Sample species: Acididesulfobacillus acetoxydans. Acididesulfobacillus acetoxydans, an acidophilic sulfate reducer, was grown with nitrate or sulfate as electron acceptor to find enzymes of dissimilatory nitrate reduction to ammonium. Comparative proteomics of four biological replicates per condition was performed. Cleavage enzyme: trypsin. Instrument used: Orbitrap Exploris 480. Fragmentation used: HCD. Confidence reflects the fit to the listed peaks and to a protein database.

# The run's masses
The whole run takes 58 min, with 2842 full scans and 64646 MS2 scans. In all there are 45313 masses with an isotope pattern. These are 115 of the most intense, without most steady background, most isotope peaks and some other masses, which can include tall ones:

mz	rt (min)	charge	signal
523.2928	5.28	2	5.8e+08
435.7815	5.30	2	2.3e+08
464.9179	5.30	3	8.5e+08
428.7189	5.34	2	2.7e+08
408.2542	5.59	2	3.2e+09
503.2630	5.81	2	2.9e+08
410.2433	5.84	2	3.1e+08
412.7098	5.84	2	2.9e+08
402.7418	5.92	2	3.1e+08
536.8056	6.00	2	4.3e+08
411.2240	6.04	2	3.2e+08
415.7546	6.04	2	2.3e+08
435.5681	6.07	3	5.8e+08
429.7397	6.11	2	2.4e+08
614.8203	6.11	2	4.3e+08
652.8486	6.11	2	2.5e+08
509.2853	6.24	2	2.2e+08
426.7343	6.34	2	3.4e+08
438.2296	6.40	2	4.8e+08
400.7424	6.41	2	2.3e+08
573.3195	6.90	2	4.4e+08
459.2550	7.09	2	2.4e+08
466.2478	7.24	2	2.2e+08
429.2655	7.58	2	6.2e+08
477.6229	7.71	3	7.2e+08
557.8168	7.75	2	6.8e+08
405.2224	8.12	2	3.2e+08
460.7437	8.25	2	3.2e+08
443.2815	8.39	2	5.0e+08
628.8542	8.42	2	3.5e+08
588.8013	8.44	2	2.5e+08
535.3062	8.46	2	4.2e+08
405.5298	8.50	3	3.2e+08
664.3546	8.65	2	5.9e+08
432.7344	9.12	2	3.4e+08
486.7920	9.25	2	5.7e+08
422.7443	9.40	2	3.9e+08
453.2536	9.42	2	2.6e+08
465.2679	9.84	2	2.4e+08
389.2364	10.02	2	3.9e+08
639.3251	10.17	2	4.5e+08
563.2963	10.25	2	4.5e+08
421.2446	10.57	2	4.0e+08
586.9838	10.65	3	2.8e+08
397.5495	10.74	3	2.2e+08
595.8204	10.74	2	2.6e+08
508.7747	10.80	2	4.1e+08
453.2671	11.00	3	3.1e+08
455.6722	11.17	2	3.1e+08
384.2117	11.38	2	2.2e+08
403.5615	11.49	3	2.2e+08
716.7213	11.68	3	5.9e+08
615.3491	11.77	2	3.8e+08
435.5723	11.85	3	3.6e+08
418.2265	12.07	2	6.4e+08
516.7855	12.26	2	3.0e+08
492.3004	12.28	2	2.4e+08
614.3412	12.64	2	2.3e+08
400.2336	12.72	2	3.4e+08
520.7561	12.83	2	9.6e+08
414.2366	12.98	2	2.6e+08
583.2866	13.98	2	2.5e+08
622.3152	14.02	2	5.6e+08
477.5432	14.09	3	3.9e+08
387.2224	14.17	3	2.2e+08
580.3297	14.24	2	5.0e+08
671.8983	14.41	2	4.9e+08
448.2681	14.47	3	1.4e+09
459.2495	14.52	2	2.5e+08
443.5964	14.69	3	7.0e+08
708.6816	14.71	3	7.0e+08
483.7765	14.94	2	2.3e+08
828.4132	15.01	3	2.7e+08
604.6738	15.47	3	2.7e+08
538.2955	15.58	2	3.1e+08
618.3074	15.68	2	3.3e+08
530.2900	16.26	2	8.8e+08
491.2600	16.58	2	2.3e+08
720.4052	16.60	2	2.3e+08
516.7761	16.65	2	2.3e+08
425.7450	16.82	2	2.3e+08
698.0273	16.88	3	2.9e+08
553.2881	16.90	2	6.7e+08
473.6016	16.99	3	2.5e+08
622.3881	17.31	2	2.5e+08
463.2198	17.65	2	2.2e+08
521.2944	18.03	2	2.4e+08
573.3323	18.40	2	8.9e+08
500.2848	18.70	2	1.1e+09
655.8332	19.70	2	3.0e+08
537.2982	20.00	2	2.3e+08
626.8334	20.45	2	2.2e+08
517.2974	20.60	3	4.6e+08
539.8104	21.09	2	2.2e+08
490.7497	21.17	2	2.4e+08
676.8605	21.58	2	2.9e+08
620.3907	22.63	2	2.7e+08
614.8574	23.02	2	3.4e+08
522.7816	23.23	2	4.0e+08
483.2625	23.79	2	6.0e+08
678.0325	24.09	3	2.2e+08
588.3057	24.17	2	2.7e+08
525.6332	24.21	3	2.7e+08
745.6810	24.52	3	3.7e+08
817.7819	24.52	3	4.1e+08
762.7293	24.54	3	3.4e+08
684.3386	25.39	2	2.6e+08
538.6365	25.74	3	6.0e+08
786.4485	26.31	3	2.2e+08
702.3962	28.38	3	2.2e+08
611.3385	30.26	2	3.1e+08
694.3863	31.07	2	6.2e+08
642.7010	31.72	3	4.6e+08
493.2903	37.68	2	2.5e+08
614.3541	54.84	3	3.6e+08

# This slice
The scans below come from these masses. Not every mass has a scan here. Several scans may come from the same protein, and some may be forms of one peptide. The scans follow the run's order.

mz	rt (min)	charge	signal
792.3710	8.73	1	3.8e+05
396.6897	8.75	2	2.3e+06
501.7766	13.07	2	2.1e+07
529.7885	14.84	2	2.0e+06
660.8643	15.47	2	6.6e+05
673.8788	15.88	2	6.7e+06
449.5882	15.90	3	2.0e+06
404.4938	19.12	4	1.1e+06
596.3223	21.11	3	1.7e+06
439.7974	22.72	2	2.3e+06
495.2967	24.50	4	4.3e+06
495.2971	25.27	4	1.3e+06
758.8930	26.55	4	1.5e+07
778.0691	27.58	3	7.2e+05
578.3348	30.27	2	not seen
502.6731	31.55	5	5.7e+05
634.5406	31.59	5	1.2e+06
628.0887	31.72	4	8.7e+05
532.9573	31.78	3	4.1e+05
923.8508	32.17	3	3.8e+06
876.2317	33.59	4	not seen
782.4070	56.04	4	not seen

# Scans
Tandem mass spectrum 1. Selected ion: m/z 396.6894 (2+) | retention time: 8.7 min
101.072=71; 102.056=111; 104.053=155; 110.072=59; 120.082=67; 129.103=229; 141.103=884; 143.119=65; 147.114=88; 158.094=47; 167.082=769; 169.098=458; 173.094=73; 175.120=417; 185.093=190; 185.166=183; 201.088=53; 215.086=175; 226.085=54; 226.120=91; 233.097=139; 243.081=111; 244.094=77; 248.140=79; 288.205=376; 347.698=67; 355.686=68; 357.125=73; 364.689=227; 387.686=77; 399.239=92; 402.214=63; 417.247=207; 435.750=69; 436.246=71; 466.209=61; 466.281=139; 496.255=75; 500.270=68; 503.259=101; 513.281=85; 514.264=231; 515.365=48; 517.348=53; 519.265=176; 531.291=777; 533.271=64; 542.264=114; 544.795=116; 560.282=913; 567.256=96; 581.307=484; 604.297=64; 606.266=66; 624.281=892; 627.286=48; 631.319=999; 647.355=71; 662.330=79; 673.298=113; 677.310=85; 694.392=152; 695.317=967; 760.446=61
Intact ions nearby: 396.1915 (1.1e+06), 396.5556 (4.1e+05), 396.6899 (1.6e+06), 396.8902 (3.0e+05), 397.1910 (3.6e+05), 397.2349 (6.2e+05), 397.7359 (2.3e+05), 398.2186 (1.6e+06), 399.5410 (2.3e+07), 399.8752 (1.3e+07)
Likeliest peptide: PAGTGM[Oxidation]SR
Estimated probability: 99%
Fragment assignments: 631.319 y7-CH4SO, 695.317 y7, 560.282 y6-CH4SO, 624.281 y6, 141.103 a2, 169.098 b2, 175.120 y1, 364.689 precursor-CH4SO^2+, 104.053 imm M, 503.259 y5-CH4SO, 567.256 y5, 226.120 b3, 677.310 y7-H2O, 387.686 precursor-H2O^2+, 606.266 y6-H2O, 402.214 y4-CH4SO, 466.209 y4, 158.094 y1-NH3

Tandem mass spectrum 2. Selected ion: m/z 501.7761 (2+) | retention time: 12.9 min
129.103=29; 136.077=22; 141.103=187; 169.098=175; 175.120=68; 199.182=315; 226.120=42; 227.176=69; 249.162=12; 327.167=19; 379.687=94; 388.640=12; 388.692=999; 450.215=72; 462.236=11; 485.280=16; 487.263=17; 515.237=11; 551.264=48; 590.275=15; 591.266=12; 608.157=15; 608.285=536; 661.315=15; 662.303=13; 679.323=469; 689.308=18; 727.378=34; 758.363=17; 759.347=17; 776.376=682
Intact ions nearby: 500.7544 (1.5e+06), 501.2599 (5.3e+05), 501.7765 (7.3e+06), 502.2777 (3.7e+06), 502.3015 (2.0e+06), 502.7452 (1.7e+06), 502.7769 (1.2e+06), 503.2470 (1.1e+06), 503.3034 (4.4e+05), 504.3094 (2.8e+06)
Likeliest peptide: LIPAGTGMSR
Estimated probability: 99%
Fragment assignments: 388.692 y8^2+, 776.376 y8, 608.285 y6, 679.323 y7, 199.182 a2, 141.103 int(PA-CO), 169.098 int(PA), 379.687 y8-H2O^2+, 450.215 y4, 227.176 b2, 175.120 y1, 551.264 y5, 226.120 int(PAG), 327.167 int(PAGT), 759.347 y8-NH3, 758.363 y8-H2O, 661.315 y7-H2O, 590.275 y6-H2O, 662.303 y7-NH3

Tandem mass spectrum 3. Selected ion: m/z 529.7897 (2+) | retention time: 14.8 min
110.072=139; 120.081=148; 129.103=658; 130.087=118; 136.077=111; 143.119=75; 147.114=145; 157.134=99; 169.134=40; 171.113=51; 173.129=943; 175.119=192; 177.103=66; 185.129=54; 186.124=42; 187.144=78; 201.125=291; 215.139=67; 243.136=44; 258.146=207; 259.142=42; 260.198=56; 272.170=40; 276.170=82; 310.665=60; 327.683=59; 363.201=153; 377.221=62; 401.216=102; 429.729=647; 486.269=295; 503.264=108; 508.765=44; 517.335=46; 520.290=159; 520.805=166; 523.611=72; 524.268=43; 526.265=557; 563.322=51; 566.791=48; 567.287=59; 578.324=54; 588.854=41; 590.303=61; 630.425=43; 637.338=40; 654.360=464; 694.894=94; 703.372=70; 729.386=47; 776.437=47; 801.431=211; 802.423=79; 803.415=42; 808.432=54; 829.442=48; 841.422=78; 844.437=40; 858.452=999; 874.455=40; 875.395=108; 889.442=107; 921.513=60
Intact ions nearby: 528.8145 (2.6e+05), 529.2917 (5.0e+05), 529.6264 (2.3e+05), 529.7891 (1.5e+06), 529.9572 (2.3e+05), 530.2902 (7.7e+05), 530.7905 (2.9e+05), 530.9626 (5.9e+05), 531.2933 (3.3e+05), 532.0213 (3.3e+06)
Likeliest peptide: SLGFKYSTR
Estimated probability: 99%
Fragment assignments: 858.452 y7, 173.129 a2, 429.729 y7^2+, 526.265 y4, 654.360 y5, 486.269 y8^2+, 201.125 b2, 801.431 y6, 258.146 b3, 175.119 y1, 363.201 y3, 120.081 imm F, 136.077 imm Y, 401.216 y6^2+, 276.170 y2, 841.422 y7-NH3, 143.119 int(LG-CO), 327.683 y5^2+, 171.113 int(LG), 259.142 y2-NH3, 637.338 y5-NH3

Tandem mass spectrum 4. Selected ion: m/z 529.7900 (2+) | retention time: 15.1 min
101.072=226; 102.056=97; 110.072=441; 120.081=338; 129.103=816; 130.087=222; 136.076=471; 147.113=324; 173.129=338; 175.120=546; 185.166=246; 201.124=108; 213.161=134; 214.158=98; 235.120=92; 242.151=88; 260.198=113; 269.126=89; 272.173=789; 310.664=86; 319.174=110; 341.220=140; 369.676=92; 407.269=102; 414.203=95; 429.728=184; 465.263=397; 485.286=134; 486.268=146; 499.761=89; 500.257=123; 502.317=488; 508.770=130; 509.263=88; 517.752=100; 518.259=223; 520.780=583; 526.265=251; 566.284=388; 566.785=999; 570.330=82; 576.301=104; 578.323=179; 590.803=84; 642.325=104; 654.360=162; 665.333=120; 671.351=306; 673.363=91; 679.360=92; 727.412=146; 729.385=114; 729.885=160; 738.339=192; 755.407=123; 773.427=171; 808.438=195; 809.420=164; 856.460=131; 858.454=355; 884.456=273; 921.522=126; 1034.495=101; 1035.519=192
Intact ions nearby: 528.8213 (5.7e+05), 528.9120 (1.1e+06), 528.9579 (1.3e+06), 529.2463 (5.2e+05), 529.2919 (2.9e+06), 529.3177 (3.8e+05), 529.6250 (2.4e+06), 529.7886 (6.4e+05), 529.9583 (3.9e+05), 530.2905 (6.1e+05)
The same precursor as scan 3 and at about the same time. Recurring here: that scan's b2, y1, y4, y5, y7, y7^2+ and y8^2+.
Likeliest peptide: SLGFKYSTR
Estimated probability: 95%
Fragment assignments: 520.780 precursor-H2O^2+, 175.120 y1, 136.076 imm Y, 858.454 y7, 120.081 imm F, 173.129 a2, 884.456 b8, 526.265 y4, 429.728 y7^2+, 654.360 y5, 486.268 y8^2+, 856.460 a8, 319.174 y5-NH3^2+, 201.124 b2
Another precursor seems to contribute: KTSNPHITHYFIK (3+, m/z 529.29): 147.113 y1, 260.198 y2, 407.269 y3, 570.330 y4, 808.438 y6, 921.522 y7

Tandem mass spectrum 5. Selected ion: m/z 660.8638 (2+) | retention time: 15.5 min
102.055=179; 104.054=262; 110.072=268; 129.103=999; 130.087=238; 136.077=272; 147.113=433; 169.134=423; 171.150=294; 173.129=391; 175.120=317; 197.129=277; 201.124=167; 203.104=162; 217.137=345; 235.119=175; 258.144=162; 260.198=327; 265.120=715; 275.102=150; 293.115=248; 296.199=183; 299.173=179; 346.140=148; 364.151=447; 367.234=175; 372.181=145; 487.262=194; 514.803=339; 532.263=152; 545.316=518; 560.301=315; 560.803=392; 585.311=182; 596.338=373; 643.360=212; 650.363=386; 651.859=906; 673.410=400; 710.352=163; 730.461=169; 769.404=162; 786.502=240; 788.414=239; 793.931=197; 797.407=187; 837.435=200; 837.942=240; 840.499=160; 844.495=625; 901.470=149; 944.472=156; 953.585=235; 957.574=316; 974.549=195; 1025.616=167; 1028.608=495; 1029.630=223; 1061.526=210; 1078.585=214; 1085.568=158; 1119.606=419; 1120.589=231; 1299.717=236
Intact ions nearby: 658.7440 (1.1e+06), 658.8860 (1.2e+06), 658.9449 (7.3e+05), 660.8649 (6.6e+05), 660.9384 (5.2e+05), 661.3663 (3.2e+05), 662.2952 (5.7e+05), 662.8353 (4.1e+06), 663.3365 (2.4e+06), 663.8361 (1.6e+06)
Likeliest peptide: SLSDMLKGKQGR isolated at M+1
Estimated probability: 80%
Fragment assignments: 545.316 y5, 1119.606 y10, 673.410 y6, 560.803 y10^2+ isotope, 173.129 a2, 175.120 y1, 560.301 y10^2+, 104.054 imm M, 786.502 y7, 201.124 b2

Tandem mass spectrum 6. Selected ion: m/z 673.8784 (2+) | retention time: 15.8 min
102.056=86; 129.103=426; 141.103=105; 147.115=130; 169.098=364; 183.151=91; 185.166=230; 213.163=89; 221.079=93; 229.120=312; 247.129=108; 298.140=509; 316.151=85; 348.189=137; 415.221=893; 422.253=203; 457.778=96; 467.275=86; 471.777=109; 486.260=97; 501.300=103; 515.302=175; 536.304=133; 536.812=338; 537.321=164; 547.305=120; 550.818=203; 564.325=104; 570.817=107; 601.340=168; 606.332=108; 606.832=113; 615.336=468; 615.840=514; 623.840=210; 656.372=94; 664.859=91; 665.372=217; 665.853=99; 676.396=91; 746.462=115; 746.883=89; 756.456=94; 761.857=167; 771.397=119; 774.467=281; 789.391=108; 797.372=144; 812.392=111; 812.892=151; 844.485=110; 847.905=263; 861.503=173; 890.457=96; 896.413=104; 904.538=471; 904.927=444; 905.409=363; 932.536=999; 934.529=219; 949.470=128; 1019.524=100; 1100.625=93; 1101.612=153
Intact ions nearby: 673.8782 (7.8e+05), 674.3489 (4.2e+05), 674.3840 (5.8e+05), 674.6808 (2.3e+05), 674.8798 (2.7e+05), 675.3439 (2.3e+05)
Likeliest peptide: YRNLKVSAPAEV
Estimated probability: 99%
Fragment assignments: 932.536 b8, 415.221 y4, 615.840 b11^2+ isotope, 298.140 int(PAE), 904.538 a8, 615.336 b11^2+, 229.120 y2-H2O, 774.467 b6, 665.372 precursor-NH3^2+, 550.818 b10^2+, 422.253 b7-H2O^2+, 515.302 b9^2+, 861.503 b7, 547.305 b4, 606.832 b11-NH3^2+, 844.485 b7-NH3, 247.129 y2, 606.332 b11-H2O^2+, 486.260 y5, 756.456 b6-H2O, 1100.625 b10, 102.056 imm E

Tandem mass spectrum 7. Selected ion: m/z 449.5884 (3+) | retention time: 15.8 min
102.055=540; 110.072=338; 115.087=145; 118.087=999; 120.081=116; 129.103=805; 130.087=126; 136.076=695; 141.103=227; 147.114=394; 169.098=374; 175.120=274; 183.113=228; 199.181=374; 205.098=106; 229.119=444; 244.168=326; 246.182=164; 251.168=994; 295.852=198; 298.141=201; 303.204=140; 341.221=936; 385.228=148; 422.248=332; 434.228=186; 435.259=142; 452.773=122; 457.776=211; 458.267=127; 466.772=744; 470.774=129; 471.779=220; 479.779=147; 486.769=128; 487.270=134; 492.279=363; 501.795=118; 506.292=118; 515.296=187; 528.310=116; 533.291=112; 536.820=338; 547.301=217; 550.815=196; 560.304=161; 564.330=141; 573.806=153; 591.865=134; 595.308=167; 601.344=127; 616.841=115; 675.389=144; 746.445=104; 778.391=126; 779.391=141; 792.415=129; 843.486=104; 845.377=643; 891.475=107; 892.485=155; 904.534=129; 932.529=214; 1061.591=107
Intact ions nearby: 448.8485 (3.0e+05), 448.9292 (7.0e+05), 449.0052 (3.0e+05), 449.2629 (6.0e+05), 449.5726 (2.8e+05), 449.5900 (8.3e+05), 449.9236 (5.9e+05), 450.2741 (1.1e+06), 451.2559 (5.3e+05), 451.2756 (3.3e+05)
Same neutral mass as scan 6, at another charge and at about the same time. The peaks in common include scan 6's b4, b8, b9^2+ and b10^2+.
Likeliest peptide: YRNLKVSAPAEV
Estimated probability: 99%
Fragment assignments: 118.087 y1, 466.772 b8^2+, 136.076 imm Y, 102.055 imm E, 229.119 y2-H2O, 422.248 b7-H2O^2+, 547.301 b4, 932.529 b8, 298.141 int(PAE), 550.815 b10^2+, 515.296 b9^2+, 675.389 b5, 904.534 a8, 506.292 b9-H2O^2+, 843.486 b7-H2O

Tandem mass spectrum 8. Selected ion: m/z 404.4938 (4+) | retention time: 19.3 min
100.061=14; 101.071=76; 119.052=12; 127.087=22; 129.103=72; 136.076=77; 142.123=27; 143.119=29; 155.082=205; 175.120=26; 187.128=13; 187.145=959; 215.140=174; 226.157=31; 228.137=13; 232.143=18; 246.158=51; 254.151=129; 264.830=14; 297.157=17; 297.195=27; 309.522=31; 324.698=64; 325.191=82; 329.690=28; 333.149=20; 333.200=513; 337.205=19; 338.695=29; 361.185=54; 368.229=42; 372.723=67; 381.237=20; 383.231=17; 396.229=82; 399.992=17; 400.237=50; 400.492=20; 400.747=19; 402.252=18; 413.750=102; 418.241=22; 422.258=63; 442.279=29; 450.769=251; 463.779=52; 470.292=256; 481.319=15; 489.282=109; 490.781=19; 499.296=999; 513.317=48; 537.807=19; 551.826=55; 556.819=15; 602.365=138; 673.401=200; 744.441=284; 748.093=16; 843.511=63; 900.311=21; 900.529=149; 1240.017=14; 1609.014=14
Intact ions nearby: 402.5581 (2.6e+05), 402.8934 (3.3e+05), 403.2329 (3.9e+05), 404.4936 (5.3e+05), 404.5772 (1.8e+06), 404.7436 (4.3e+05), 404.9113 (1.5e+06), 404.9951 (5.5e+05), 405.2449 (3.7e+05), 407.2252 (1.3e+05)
Likeliest peptide: LRDKYLERVPLGR
Estimated probability: 90%
Fragment assignments: 470.292 y8^2+, 413.750 y7^2+, 136.076 imm Y, 551.826 y9^2+, 400.237 precursor-NH3^4+, 513.317 b4, 338.695 b5^2+, 442.279 y4, 329.690 b5-H2O^2+, 175.120 y1, 127.087 b2-NH3^2+, 537.807 b8^2+, 232.143 y2, 399.992 precursor-H2O^4+
Another precursor seems to contribute: TLPGVAALKDRA (3+, m/z 404.58): 215.140 b2, 246.158 y2, 361.185 y3, 489.282 y4, 602.365 y5, 673.401 y6, 744.441 y7, 843.511 y8, 900.529 y9

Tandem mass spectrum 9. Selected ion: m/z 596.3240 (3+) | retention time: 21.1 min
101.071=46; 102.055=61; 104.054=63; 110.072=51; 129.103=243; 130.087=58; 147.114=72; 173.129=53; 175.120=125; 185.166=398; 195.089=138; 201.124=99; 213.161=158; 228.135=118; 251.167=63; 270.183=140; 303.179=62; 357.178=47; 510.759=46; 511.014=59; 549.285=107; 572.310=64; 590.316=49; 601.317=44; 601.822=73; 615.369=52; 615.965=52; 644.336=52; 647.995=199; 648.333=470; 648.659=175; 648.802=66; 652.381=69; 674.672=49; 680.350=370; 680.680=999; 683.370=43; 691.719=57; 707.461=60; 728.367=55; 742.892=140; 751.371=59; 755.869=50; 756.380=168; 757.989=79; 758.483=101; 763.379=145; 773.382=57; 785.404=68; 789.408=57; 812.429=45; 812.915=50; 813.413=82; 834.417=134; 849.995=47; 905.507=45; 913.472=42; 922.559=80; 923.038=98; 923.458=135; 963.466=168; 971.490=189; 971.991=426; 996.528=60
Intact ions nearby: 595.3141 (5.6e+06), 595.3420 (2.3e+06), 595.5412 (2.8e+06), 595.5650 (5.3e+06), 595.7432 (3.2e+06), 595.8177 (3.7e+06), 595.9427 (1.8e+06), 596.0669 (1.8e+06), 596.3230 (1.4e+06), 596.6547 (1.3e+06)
Likeliest peptide: SITRADEVVREVEQR
Estimated probability: 90%
Fragment assignments: 742.892 b13^2+, 175.120 y1, 201.124 b2, 785.404 y13-NH3^2+, 572.310 y9^2+, 303.179 y2, 102.055 imm E, 773.382 b7, 173.129 a2, 644.336 b6, 590.316 precursor-H2O^3+, 101.071 imm Q

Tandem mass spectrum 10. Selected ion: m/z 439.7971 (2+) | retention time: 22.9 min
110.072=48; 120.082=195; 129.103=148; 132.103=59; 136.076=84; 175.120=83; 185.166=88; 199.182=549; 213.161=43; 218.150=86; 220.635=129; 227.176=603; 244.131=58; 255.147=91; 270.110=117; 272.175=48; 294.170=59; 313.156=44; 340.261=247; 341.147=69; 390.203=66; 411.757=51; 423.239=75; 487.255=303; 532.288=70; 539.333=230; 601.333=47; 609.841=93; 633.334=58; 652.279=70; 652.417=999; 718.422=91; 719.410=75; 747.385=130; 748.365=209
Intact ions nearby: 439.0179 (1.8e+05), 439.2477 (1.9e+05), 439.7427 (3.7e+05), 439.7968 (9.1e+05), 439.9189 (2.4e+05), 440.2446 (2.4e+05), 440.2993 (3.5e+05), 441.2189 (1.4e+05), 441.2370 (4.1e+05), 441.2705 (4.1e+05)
Likeliest peptide: LILVPAPR
Estimated probability: 99%
Fragment assignments: 652.417 y6, 227.176 b2, 199.182 a2, 340.261 b3, 539.333 y5, 220.635 y4^2+, 255.147 y2-NH3, 185.166 int(LV-CO), 175.120 y1, 423.239 y4-NH3, 272.175 y2, 213.161 int(LV)

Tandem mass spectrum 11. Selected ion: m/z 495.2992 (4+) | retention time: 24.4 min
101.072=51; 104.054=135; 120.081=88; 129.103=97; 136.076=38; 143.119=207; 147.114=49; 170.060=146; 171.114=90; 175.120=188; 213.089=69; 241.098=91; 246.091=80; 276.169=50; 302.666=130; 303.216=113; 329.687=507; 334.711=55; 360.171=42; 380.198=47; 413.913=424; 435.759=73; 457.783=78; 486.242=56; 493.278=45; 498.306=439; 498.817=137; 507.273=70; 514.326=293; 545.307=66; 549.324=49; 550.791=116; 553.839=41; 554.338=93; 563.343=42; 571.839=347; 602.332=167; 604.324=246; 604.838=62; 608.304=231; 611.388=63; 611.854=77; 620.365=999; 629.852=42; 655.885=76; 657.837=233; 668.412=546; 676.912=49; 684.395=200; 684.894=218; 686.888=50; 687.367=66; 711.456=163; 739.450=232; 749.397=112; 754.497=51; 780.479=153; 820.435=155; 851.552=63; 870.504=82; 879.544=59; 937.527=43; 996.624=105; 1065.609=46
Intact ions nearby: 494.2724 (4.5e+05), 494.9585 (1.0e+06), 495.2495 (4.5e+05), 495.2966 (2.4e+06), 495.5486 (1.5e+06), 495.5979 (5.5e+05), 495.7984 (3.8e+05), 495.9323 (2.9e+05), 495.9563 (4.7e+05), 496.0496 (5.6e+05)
Likeliest peptide: RLLDLGAPDIIVRNEKR
Estimated probability: 99%
Fragment assignments: 620.365 y10^2+, 668.412 b6, 498.306 b4, 413.913 y10^3+, 571.839 y9^2+, 514.326 y8^2+, 739.450 b7, 684.894 y12^2+ isotope, 143.119 int(LG-CO), 684.395 y12^2+, 175.120 y1, 711.456 a7, 303.216 y2, 171.114 int(LG), 457.783 y7^2+, 611.854 y10-NH3^2+, 655.885 y11^2+, 213.089 int(PD), 611.388 b5, 334.711 b6^2+
Another precursor seems to contribute: ISVRVPAGVPFQGR (3+, m/z 494.96): 507.273 y4, 604.324 y5, 780.479 b8, 879.544 b9

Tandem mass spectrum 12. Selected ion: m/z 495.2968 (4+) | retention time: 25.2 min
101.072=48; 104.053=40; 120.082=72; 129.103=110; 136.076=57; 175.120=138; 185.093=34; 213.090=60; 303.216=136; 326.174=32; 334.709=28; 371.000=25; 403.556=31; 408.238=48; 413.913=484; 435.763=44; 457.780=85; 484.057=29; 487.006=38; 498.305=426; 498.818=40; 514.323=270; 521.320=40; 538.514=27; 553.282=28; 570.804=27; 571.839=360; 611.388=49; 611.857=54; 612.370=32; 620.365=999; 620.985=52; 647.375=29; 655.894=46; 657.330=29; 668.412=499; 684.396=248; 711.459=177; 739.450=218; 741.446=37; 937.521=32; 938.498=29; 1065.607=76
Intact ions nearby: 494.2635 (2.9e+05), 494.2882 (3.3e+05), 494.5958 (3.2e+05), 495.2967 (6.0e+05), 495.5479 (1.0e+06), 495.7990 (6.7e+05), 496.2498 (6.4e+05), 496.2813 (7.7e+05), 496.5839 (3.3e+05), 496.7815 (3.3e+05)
Same precursor as scan 11. The peaks in common include that scan's y1, y2, y7^2+, y8^2+, y9^2+, y10^2+, y10^3+ and y12^2+.
Likeliest peptide: RLLDLGAPDIIVRNEKR
Estimated probability: 99%
Fragment assignments: 620.365 y10^2+, 668.412 b6, 413.913 y10^3+, 498.305 b4, 571.839 y9^2+, 514.323 y8^2+, 684.396 y12^2+, 739.450 b7, 711.459 a7, 175.120 y1, 303.216 y2, 457.780 y7^2+, 213.090 int(PD), 611.857 y10-NH3^2+, 611.388 b5, 185.093 int(PD-CO), 326.174 int(PDI), 647.375 y11-NH3^2+, 334.709 b6^2+

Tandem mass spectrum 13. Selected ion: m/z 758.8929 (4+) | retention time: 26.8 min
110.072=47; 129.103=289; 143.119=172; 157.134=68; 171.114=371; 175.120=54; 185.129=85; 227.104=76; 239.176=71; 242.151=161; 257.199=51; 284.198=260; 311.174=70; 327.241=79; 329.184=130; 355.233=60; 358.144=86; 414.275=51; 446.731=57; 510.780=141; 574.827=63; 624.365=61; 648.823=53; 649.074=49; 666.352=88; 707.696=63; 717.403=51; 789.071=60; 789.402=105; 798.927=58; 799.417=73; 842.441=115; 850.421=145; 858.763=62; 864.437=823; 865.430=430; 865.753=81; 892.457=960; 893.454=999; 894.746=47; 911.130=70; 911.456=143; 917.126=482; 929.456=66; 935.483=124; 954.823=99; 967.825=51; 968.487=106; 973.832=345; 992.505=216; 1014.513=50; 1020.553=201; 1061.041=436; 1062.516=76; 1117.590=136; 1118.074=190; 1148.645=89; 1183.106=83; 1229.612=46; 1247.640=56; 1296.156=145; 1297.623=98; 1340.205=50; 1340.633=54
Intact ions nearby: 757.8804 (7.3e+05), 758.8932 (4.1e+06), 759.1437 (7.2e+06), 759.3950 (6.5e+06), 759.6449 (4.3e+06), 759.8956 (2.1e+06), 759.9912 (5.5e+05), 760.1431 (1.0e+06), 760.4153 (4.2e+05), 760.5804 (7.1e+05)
Likeliest peptide: IGLASPEMIHNWSYGEVKKPETINYR
Estimated probability: 99%
Fragment assignments: 893.454 y22^3+, 892.457 y7, 864.437 y21^3+, 917.126 y23^3+, 1061.041 y17^2+, 171.114 b2, 973.832 y25^3+, 284.198 b3, 992.505 y16^2+, 1020.553 y8, 143.119 a2, 242.151 int(GLA), 1296.156 y21^2+, 510.780 y8^2+, 1117.590 y18^2+, 329.184 int(TIN), 935.483 y15^2+, 842.441 y14^2+, 789.402 y19^3+ isotope, 954.823 y24^3+, 1148.645 y9, 666.352 y5, 358.144 int(PEM), 185.129 int(LA), 1183.106 y19^2+, 327.241 a4, 227.104 int(PE), 1062.516 b19-NH3^2+, 799.417 b8, 311.174 int(TIN-H2O), 157.134 int(LA-CO), 574.827 y9^2+, 707.696 y17^3+, 624.365 y10^2+, 789.071 y19^3+, 355.233 b4, 798.927 y13^2+, 446.731 y7^2+, 1247.640 y20^2+, 175.120 y1, 257.199 int(KK), 717.403 y12^2+, 110.072 imm H

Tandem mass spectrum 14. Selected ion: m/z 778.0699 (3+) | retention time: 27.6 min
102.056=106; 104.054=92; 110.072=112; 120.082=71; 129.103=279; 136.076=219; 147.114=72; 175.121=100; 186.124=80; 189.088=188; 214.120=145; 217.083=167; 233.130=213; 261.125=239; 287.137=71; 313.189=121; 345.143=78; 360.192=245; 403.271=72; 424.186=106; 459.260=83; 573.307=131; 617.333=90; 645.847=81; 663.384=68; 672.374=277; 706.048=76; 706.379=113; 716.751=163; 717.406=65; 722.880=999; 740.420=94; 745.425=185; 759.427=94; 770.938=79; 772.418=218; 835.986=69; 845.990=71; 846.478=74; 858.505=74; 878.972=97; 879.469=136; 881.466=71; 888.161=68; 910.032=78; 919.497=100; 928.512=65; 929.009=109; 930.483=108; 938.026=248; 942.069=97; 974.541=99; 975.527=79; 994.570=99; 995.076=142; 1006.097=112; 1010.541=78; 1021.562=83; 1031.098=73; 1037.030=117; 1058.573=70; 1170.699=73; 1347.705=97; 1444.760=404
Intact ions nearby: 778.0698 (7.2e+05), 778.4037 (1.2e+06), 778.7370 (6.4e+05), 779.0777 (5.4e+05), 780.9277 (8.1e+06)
Likeliest peptide: SEPYVVNVPGGPDYINEVAGKK
Estimated probability: 99%
Fragment assignments: 722.880 y14^2+, 1444.760 y14, 129.103 y1-H2O, 672.374 int(PYVVNV), 360.192 int(PYV), 136.076 imm Y, 772.418 y15^2+, 189.088 a2, 745.425 y7, 217.083 b2, 879.469 y17^2+ isotope, 573.307 int(PYVVN), 313.189 int(VVN), 706.379 y20^3+ isotope, 929.009 y18^2+ isotope, 102.056 imm E, 424.186 int(PGGPD), 919.497 y18-H2O^2+, 878.972 y17^2+, 1347.705 y13, 617.333 y11^2+, 1021.562 y9, 645.847 y12^2+, 706.048 y20^3+, 858.505 y8, 403.271 y4, 147.114 y1, 1058.573 y20^2+, 928.512 y18^2+

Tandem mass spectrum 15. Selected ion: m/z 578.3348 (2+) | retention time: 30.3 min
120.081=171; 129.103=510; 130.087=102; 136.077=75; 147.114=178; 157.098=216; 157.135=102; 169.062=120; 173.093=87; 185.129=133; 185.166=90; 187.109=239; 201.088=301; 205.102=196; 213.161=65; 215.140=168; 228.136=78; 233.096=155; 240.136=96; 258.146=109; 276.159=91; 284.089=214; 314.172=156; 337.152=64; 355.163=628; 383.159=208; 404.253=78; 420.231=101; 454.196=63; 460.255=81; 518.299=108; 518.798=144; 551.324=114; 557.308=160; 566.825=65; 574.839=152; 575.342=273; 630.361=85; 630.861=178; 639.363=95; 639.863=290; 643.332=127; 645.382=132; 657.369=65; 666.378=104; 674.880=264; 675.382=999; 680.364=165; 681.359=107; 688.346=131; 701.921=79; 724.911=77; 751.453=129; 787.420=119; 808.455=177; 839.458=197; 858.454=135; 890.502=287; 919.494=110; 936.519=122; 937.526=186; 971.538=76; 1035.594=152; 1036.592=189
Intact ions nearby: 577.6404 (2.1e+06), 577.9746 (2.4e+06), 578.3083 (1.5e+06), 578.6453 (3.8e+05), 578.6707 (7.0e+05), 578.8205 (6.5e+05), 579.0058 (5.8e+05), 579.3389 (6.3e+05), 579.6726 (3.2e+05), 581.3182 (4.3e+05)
Likeliest peptide: AILAVMPDIGR
Estimated probability: 90%
Fragment assignments: 557.308 y5, 858.454 y8, 185.129 b2, 688.346 y6, 787.420 y7, 157.135 a2, 460.255 y4, 971.538 y9

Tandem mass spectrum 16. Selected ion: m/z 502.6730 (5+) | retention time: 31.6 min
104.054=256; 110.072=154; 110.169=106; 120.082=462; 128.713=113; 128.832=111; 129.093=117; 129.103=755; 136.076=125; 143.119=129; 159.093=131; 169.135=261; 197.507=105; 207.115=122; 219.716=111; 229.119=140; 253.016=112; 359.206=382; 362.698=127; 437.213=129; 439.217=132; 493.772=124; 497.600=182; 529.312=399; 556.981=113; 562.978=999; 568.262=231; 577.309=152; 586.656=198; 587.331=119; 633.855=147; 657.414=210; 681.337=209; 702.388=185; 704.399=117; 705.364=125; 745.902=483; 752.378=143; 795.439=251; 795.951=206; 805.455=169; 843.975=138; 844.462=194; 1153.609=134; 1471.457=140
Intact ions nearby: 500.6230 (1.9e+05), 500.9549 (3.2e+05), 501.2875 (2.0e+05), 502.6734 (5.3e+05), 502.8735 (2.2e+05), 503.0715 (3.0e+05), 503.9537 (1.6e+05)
Likeliest peptide: MGHIELAAPVSHIWYFKGIPSR
Estimated probability: 99%
Fragment assignments: 562.978 y14^3+, 745.902 y12^2+, 120.082 imm F, 529.312 y5, 359.206 y3, 104.054 imm M, 795.439 y13^2+, 568.262 b5, 657.414 y6, 681.337 b6, 586.656 y15^3+, 702.388 y11^2+, 497.600 y12^3+, 110.072 imm H, 577.309 y9^2+, 633.855 y10^2+, 752.378 b7, 843.975 y14^2+, 1153.609 y9, 439.217 b4, 159.093 imm W, 437.213 int(GHIE), 136.076 imm Y

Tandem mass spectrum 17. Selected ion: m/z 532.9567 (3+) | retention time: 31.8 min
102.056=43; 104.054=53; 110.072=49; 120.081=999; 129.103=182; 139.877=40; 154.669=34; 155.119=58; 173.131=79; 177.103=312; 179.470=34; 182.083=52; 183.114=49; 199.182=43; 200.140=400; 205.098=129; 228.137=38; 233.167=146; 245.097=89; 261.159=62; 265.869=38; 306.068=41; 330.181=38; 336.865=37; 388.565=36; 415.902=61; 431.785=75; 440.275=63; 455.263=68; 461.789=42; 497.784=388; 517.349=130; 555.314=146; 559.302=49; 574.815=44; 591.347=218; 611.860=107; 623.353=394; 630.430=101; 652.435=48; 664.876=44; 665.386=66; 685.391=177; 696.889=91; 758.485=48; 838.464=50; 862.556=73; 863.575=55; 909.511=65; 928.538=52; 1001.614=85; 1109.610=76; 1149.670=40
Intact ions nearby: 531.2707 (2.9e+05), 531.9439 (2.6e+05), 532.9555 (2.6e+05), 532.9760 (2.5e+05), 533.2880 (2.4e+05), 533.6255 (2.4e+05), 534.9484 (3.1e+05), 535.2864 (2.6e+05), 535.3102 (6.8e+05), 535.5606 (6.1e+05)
Likeliest peptide: GFFPM[Oxidation]EELLTLRK
Estimated probability: 99%
Fragment assignments: 120.081 imm F, 200.140 y3-NH3^2+, 623.353 y10^2+, 177.103 a2, 129.103 y1-H2O, 517.349 y4, 205.098 b2, 630.430 y5, 696.889 y11^2+, 245.097 int(PM[Oxidation]), 1001.614 y8, 415.902 y10^3+, 104.054 imm M, 574.815 y9^2+, 102.056 imm E

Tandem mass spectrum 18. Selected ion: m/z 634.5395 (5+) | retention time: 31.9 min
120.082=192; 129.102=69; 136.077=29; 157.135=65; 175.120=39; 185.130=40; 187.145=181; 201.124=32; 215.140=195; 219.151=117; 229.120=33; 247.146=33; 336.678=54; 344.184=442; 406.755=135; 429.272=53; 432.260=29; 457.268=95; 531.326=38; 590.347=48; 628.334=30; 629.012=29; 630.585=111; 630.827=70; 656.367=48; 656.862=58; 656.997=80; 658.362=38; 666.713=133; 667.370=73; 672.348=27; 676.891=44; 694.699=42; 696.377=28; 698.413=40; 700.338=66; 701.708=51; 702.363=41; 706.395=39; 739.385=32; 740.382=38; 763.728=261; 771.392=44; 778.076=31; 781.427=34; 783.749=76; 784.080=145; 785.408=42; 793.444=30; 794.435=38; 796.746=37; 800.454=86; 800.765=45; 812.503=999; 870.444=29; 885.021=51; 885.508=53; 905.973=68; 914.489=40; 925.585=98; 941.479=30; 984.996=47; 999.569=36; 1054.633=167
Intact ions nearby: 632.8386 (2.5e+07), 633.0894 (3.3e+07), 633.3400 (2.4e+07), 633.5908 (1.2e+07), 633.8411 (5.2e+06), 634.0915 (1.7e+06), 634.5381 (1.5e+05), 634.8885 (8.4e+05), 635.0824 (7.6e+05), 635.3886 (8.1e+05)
Likeliest peptide: TFHTGGVAGDDITQGLPRVEELFEARKPK
Estimated probability: 60%
Fragment assignments: 120.082 imm F, 666.713 y17^3+, 129.102 y1-H2O, 700.338 b7, 885.021 y15^2+, 590.347 y15^3+, 771.392 b8, 999.569 y17^2+, 672.348 a7
Another precursor seems to contribute: TLEIPAIVGTVR (2+, m/z 634.89): 175.120 y1, 215.140 b2, 344.184 b3, 432.260 y4, 457.268 b4, 531.326 y5, 812.503 y8, 925.585 y9, 1054.633 y10

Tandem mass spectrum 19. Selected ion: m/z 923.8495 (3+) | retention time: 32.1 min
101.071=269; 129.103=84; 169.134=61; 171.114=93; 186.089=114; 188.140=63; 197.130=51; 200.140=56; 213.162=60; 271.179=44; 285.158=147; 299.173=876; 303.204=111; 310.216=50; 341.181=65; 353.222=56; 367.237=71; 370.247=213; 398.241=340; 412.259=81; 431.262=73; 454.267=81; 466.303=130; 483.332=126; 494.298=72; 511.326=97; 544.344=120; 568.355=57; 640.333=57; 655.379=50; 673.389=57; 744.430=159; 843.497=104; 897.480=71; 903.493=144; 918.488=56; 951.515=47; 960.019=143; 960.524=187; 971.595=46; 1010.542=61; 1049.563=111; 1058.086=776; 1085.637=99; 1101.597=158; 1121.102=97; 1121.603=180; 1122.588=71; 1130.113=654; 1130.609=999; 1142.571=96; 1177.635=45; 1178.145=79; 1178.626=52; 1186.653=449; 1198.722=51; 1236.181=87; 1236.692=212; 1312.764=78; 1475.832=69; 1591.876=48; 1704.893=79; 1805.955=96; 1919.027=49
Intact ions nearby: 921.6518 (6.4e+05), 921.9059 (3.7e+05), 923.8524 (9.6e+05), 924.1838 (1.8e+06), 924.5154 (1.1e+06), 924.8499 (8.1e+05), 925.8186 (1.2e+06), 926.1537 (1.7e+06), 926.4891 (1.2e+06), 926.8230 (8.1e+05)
Likeliest peptide: LGQVLGSPVLTNDYNLNKVAELQGVK
Estimated probability: 99%
Fragment assignments: 1130.609 y21^2+ isotope, 299.173 b3, 1058.086 y19^2+, 1130.113 y21^2+, 1186.653 y22^2+, 398.241 b4, 101.071 imm Q, 370.247 a4, 1236.692 y23^2+ isotope, 960.524 y17^2+ isotope, 1121.603 y21-NH3^2+, 744.430 y7, 1101.597 y20^2+, 285.158 int(GQV), 960.019 y17^2+, 483.332 a5, 544.344 y5, 186.089 int(GQ), 1049.563 y19-NH3^2+, 303.204 y3, 843.497 y8, 1085.637 y10, 511.326 b5, 1121.102 y21-H2O^2+, 1805.955 y16, 171.114 b2, 1236.181 y23^2+, 129.103 y1-H2O, 1704.893 y15, 1178.145 y22-NH3^2+, 1312.764 y12, 431.262 y4, 494.298 b5-NH3, 1475.832 y13, 341.181 int(GSPV), 169.134 int(PV-CO), 213.162 int(VL), 640.333 int(PVLTND), 673.389 y6, 568.355 b6, 197.130 int(PV), 1198.722 y11, 310.216 int(PVL), 655.379 b7, 1919.027 y17, 951.515 y17-NH3^2+, 971.595 y9, 1177.635 y22-H2O^2+, 271.179 a3

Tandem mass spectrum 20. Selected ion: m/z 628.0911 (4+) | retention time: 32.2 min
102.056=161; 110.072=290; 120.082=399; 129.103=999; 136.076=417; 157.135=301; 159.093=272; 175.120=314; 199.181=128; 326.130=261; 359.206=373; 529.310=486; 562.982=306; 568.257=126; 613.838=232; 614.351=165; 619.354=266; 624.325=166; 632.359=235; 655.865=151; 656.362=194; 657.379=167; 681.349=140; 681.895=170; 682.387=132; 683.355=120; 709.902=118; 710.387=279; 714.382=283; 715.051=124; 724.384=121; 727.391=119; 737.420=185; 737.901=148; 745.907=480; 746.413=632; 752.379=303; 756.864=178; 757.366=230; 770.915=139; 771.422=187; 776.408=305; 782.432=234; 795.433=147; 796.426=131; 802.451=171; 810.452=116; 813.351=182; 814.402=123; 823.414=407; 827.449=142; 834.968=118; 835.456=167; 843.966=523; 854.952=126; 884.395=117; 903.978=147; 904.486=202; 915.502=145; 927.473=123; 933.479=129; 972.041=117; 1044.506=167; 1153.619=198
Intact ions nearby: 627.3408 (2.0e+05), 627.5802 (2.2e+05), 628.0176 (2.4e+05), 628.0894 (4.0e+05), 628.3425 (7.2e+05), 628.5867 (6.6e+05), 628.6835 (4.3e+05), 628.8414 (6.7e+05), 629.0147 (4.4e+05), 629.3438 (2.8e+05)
Same neutral mass as scan 16, in a different charge state. Recurring here: scan 16's b7, y3, y5, y9, y12^2+, y13^2+, y14^2+ and y14^3+.
Likeliest peptide: MGHIELAAPVSHIWYFKGIPSR
Estimated probability: 99%
Fragment assignments: 746.413 y12^2+ isotope, 843.966 y14^2+, 529.310 y5, 745.907 y12^2+, 136.076 imm Y, 823.414 b8, 120.082 imm F, 359.206 y3, 175.120 y1, 562.982 y14^3+, 752.379 b7, 110.072 imm H, 159.093 imm W, 326.130 b3, 1153.619 y9, 835.456 y14-NH3^2+, 102.056 imm E, 795.433 y13^2+, 681.349 b6, 568.257 b5, 724.384 a7, 834.968 y14-H2O^2+

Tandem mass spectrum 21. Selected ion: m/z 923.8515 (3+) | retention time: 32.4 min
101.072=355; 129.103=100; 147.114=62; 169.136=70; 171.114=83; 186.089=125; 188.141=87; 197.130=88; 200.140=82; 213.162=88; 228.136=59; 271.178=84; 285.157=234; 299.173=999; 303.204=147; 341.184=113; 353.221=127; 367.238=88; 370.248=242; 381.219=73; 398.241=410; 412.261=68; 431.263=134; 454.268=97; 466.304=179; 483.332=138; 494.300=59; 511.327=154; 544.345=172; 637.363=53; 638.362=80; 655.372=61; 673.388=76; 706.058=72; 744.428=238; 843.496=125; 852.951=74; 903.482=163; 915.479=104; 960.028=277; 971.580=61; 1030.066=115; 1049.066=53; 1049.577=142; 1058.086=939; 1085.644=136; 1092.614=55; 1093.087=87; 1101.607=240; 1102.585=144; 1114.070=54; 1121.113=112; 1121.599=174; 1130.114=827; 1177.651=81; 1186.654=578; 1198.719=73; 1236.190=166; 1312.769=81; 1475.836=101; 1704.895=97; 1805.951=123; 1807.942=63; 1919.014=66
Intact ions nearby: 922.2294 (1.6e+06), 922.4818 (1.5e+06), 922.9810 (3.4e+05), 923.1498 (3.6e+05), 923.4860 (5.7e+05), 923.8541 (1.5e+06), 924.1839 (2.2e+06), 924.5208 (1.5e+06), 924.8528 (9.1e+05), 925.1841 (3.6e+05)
Same precursor as scan 19 and at about the same time. Recurring here: that scan's y16, y17, y17^2+, y19^2+, y20^2+, y21^2+, y22^2+ and y23^2+.
Likeliest peptide: LGQVLGSPVLTNDYNLNKVAELQGVK
Estimated probability: 99%
Fragment assignments: 299.173 b3, 1058.086 y19^2+, 1130.114 y21^2+, 1186.654 y22^2+, 398.241 b4, 101.072 imm Q, 960.028 y17^2+, 370.248 a4, 1101.607 y20^2+, 744.428 y7, 285.157 int(GQV), 1121.599 y21-NH3^2+, 544.345 y5, 1236.190 y23^2+, 903.482 y16^2+, 511.327 b5, 303.204 y3, 1049.577 y19-NH3^2+, 483.332 a5, 1085.644 y10, 431.263 y4, 843.496 y8, 186.089 int(GQ), 1805.951 y16, 341.184 int(GSPV), 1121.113 y21-H2O^2+, 1475.836 y13, 129.103 y1-H2O, 1704.895 y15, 197.130 int(PV), 213.162 int(VL), 1093.087 y20-NH3^2+, 271.178 a3, 171.114 b2, 200.140 int(QV-CO), 1312.769 y12, 1177.651 y22-H2O^2+, 638.362 b7-NH3, 673.388 y6, 852.951 y15^2+, 381.219 b4-NH3, 1198.719 y11, 169.136 int(PV-CO), 1919.014 y17, 147.114 y1, 971.580 y9, 655.372 b7, 494.300 b5-NH3, 228.136 int(QV), 1092.614 y20-H2O^2+, 1049.066 b20^2+, 637.363 b7-H2O

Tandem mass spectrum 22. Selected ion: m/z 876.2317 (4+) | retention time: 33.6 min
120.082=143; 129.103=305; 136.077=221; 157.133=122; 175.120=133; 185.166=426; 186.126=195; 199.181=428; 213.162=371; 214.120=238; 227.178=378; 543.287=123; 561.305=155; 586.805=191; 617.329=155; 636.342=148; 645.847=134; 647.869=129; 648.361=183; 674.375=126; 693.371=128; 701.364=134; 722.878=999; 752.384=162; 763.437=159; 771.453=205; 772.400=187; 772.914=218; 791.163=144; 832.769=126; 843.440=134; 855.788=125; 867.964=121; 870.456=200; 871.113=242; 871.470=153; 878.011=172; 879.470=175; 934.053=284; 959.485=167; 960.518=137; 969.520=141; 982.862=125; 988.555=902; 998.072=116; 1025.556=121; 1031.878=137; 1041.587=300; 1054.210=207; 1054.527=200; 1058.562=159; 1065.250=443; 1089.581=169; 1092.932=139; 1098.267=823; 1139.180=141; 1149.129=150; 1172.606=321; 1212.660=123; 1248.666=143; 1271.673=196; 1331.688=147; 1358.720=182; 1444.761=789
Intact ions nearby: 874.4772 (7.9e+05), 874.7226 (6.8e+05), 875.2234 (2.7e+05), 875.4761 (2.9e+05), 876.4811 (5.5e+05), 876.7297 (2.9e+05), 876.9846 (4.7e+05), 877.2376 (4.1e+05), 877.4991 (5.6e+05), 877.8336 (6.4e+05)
Compared with scan 14, this peptide measures about 1169.71 Da heavier. The peaks in common include that scan's y11^2+, y12^2+, y14, y14^2+, y15^2+ and y20^2+.
Likeliest peptide: ILFNSVIPTGKSEPYVVNVPGGPDYINEVAGKK
Estimated probability: 60%
Fragment assignments: 722.878 y14^2+, 1444.761 y14, 199.181 a2, 227.178 b2, 129.103 y1-H2O, 136.077 imm Y, 870.456 y17-NH3^2+, 772.400 y15^2+, 1058.562 y20^2+, 617.329 y11^2+, 120.082 imm F, 645.847 y12^2+, 674.375 b6, 1025.556 b10-NH3

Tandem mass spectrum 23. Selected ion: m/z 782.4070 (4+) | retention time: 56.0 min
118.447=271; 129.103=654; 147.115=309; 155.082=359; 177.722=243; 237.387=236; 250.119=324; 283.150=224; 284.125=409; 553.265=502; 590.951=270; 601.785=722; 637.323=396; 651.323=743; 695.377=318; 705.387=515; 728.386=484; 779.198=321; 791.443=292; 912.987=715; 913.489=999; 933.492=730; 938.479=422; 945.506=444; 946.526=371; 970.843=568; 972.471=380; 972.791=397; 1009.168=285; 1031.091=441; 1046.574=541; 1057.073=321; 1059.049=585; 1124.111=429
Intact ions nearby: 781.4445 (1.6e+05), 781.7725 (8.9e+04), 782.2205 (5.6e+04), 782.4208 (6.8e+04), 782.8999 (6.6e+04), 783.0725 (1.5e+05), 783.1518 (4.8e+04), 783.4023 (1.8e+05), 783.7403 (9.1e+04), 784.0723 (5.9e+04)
Likeliest peptide: no reliable match

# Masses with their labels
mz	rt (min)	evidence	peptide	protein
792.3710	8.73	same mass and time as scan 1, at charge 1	PAGTGM[Oxidation]SR	rpoC
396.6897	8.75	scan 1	PAGTGM[Oxidation]SR	rpoC
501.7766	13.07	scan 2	LIPAGTGMSR	rpoC
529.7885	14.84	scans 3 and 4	SLGFKYSTR	rpoC
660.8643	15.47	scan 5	SLSDMLKGKQGR isolated at M+1 (uncertain)	rpoC, if the peptide is right
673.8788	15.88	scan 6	YRNLKVSAPAEV	rpoC
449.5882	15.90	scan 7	YRNLKVSAPAEV	rpoC
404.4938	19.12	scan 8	LRDKYLERVPLGR	3-oxoacyl-[acyl-carrier-protein] reductase FabG (A0A8S0W7T6)
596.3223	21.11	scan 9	SITRADEVVREVEQR	3-oxoacyl-[acyl-carrier-protein] reductase FabG (A0A8S0W7T6)
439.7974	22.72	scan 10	LILVPAPR	Restriction endonuclease type II-like (A0A8S0WEW8)
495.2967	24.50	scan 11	RLLDLGAPDIIVRNEKR	rpoC
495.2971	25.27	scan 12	RLLDLGAPDIIVRNEKR	rpoC
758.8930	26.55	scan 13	IGLASPEMIHNWSYGEVKKPETINYR	rpoC
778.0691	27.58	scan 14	SEPYVVNVPGGPDYINEVAGKK	rpoC
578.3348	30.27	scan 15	AILAVMPDIGR	Nitroreductase (A0A8S0WY89)
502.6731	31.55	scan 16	MGHIELAAPVSHIWYFKGIPSR	rpoC
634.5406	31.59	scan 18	TFHTGGVAGDDITQGLPRVEELFEARKPK (uncertain)	rpoC, if the peptide is right
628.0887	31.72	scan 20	MGHIELAAPVSHIWYFKGIPSR	rpoC
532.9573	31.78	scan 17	GFFPM[Oxidation]EELLTLRK	1-deoxy-D-xylulose-5-phosphate synthase (A0A8S0WIC9)
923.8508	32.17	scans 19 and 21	LGQVLGSPVLTNDYNLNKVAELQGVK	PIN domain protein (A0A8S0XV71)
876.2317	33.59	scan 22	ILFNSVIPTGKSEPYVVNVPGGPDYINEVAGKK (uncertain)	rpoC, if the peptide is right
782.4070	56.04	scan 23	unassigned	-

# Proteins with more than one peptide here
- Scans 1, 2, 3, 4, 6, 7, 11, 12, 13, 14, 16 and 20: 8 peptides of DNA-directed RNA polymerase subunit beta' (rpoC, A0A8S0WLQ8). These scans cover residues 12-37, 92-113, 270-286, 564-585, 612-620 and 1135-1156 of its 1156 residues. Scans 5, 18 and 22 may belong here too.
- Scans 8 and 9: 2 peptides of 3-oxoacyl-[acyl-carrier-protein] reductase FabG (DEACI_1602, A0A8S0W7T6). These scans cover residues 38-52 and 200-212 of its 248 residues.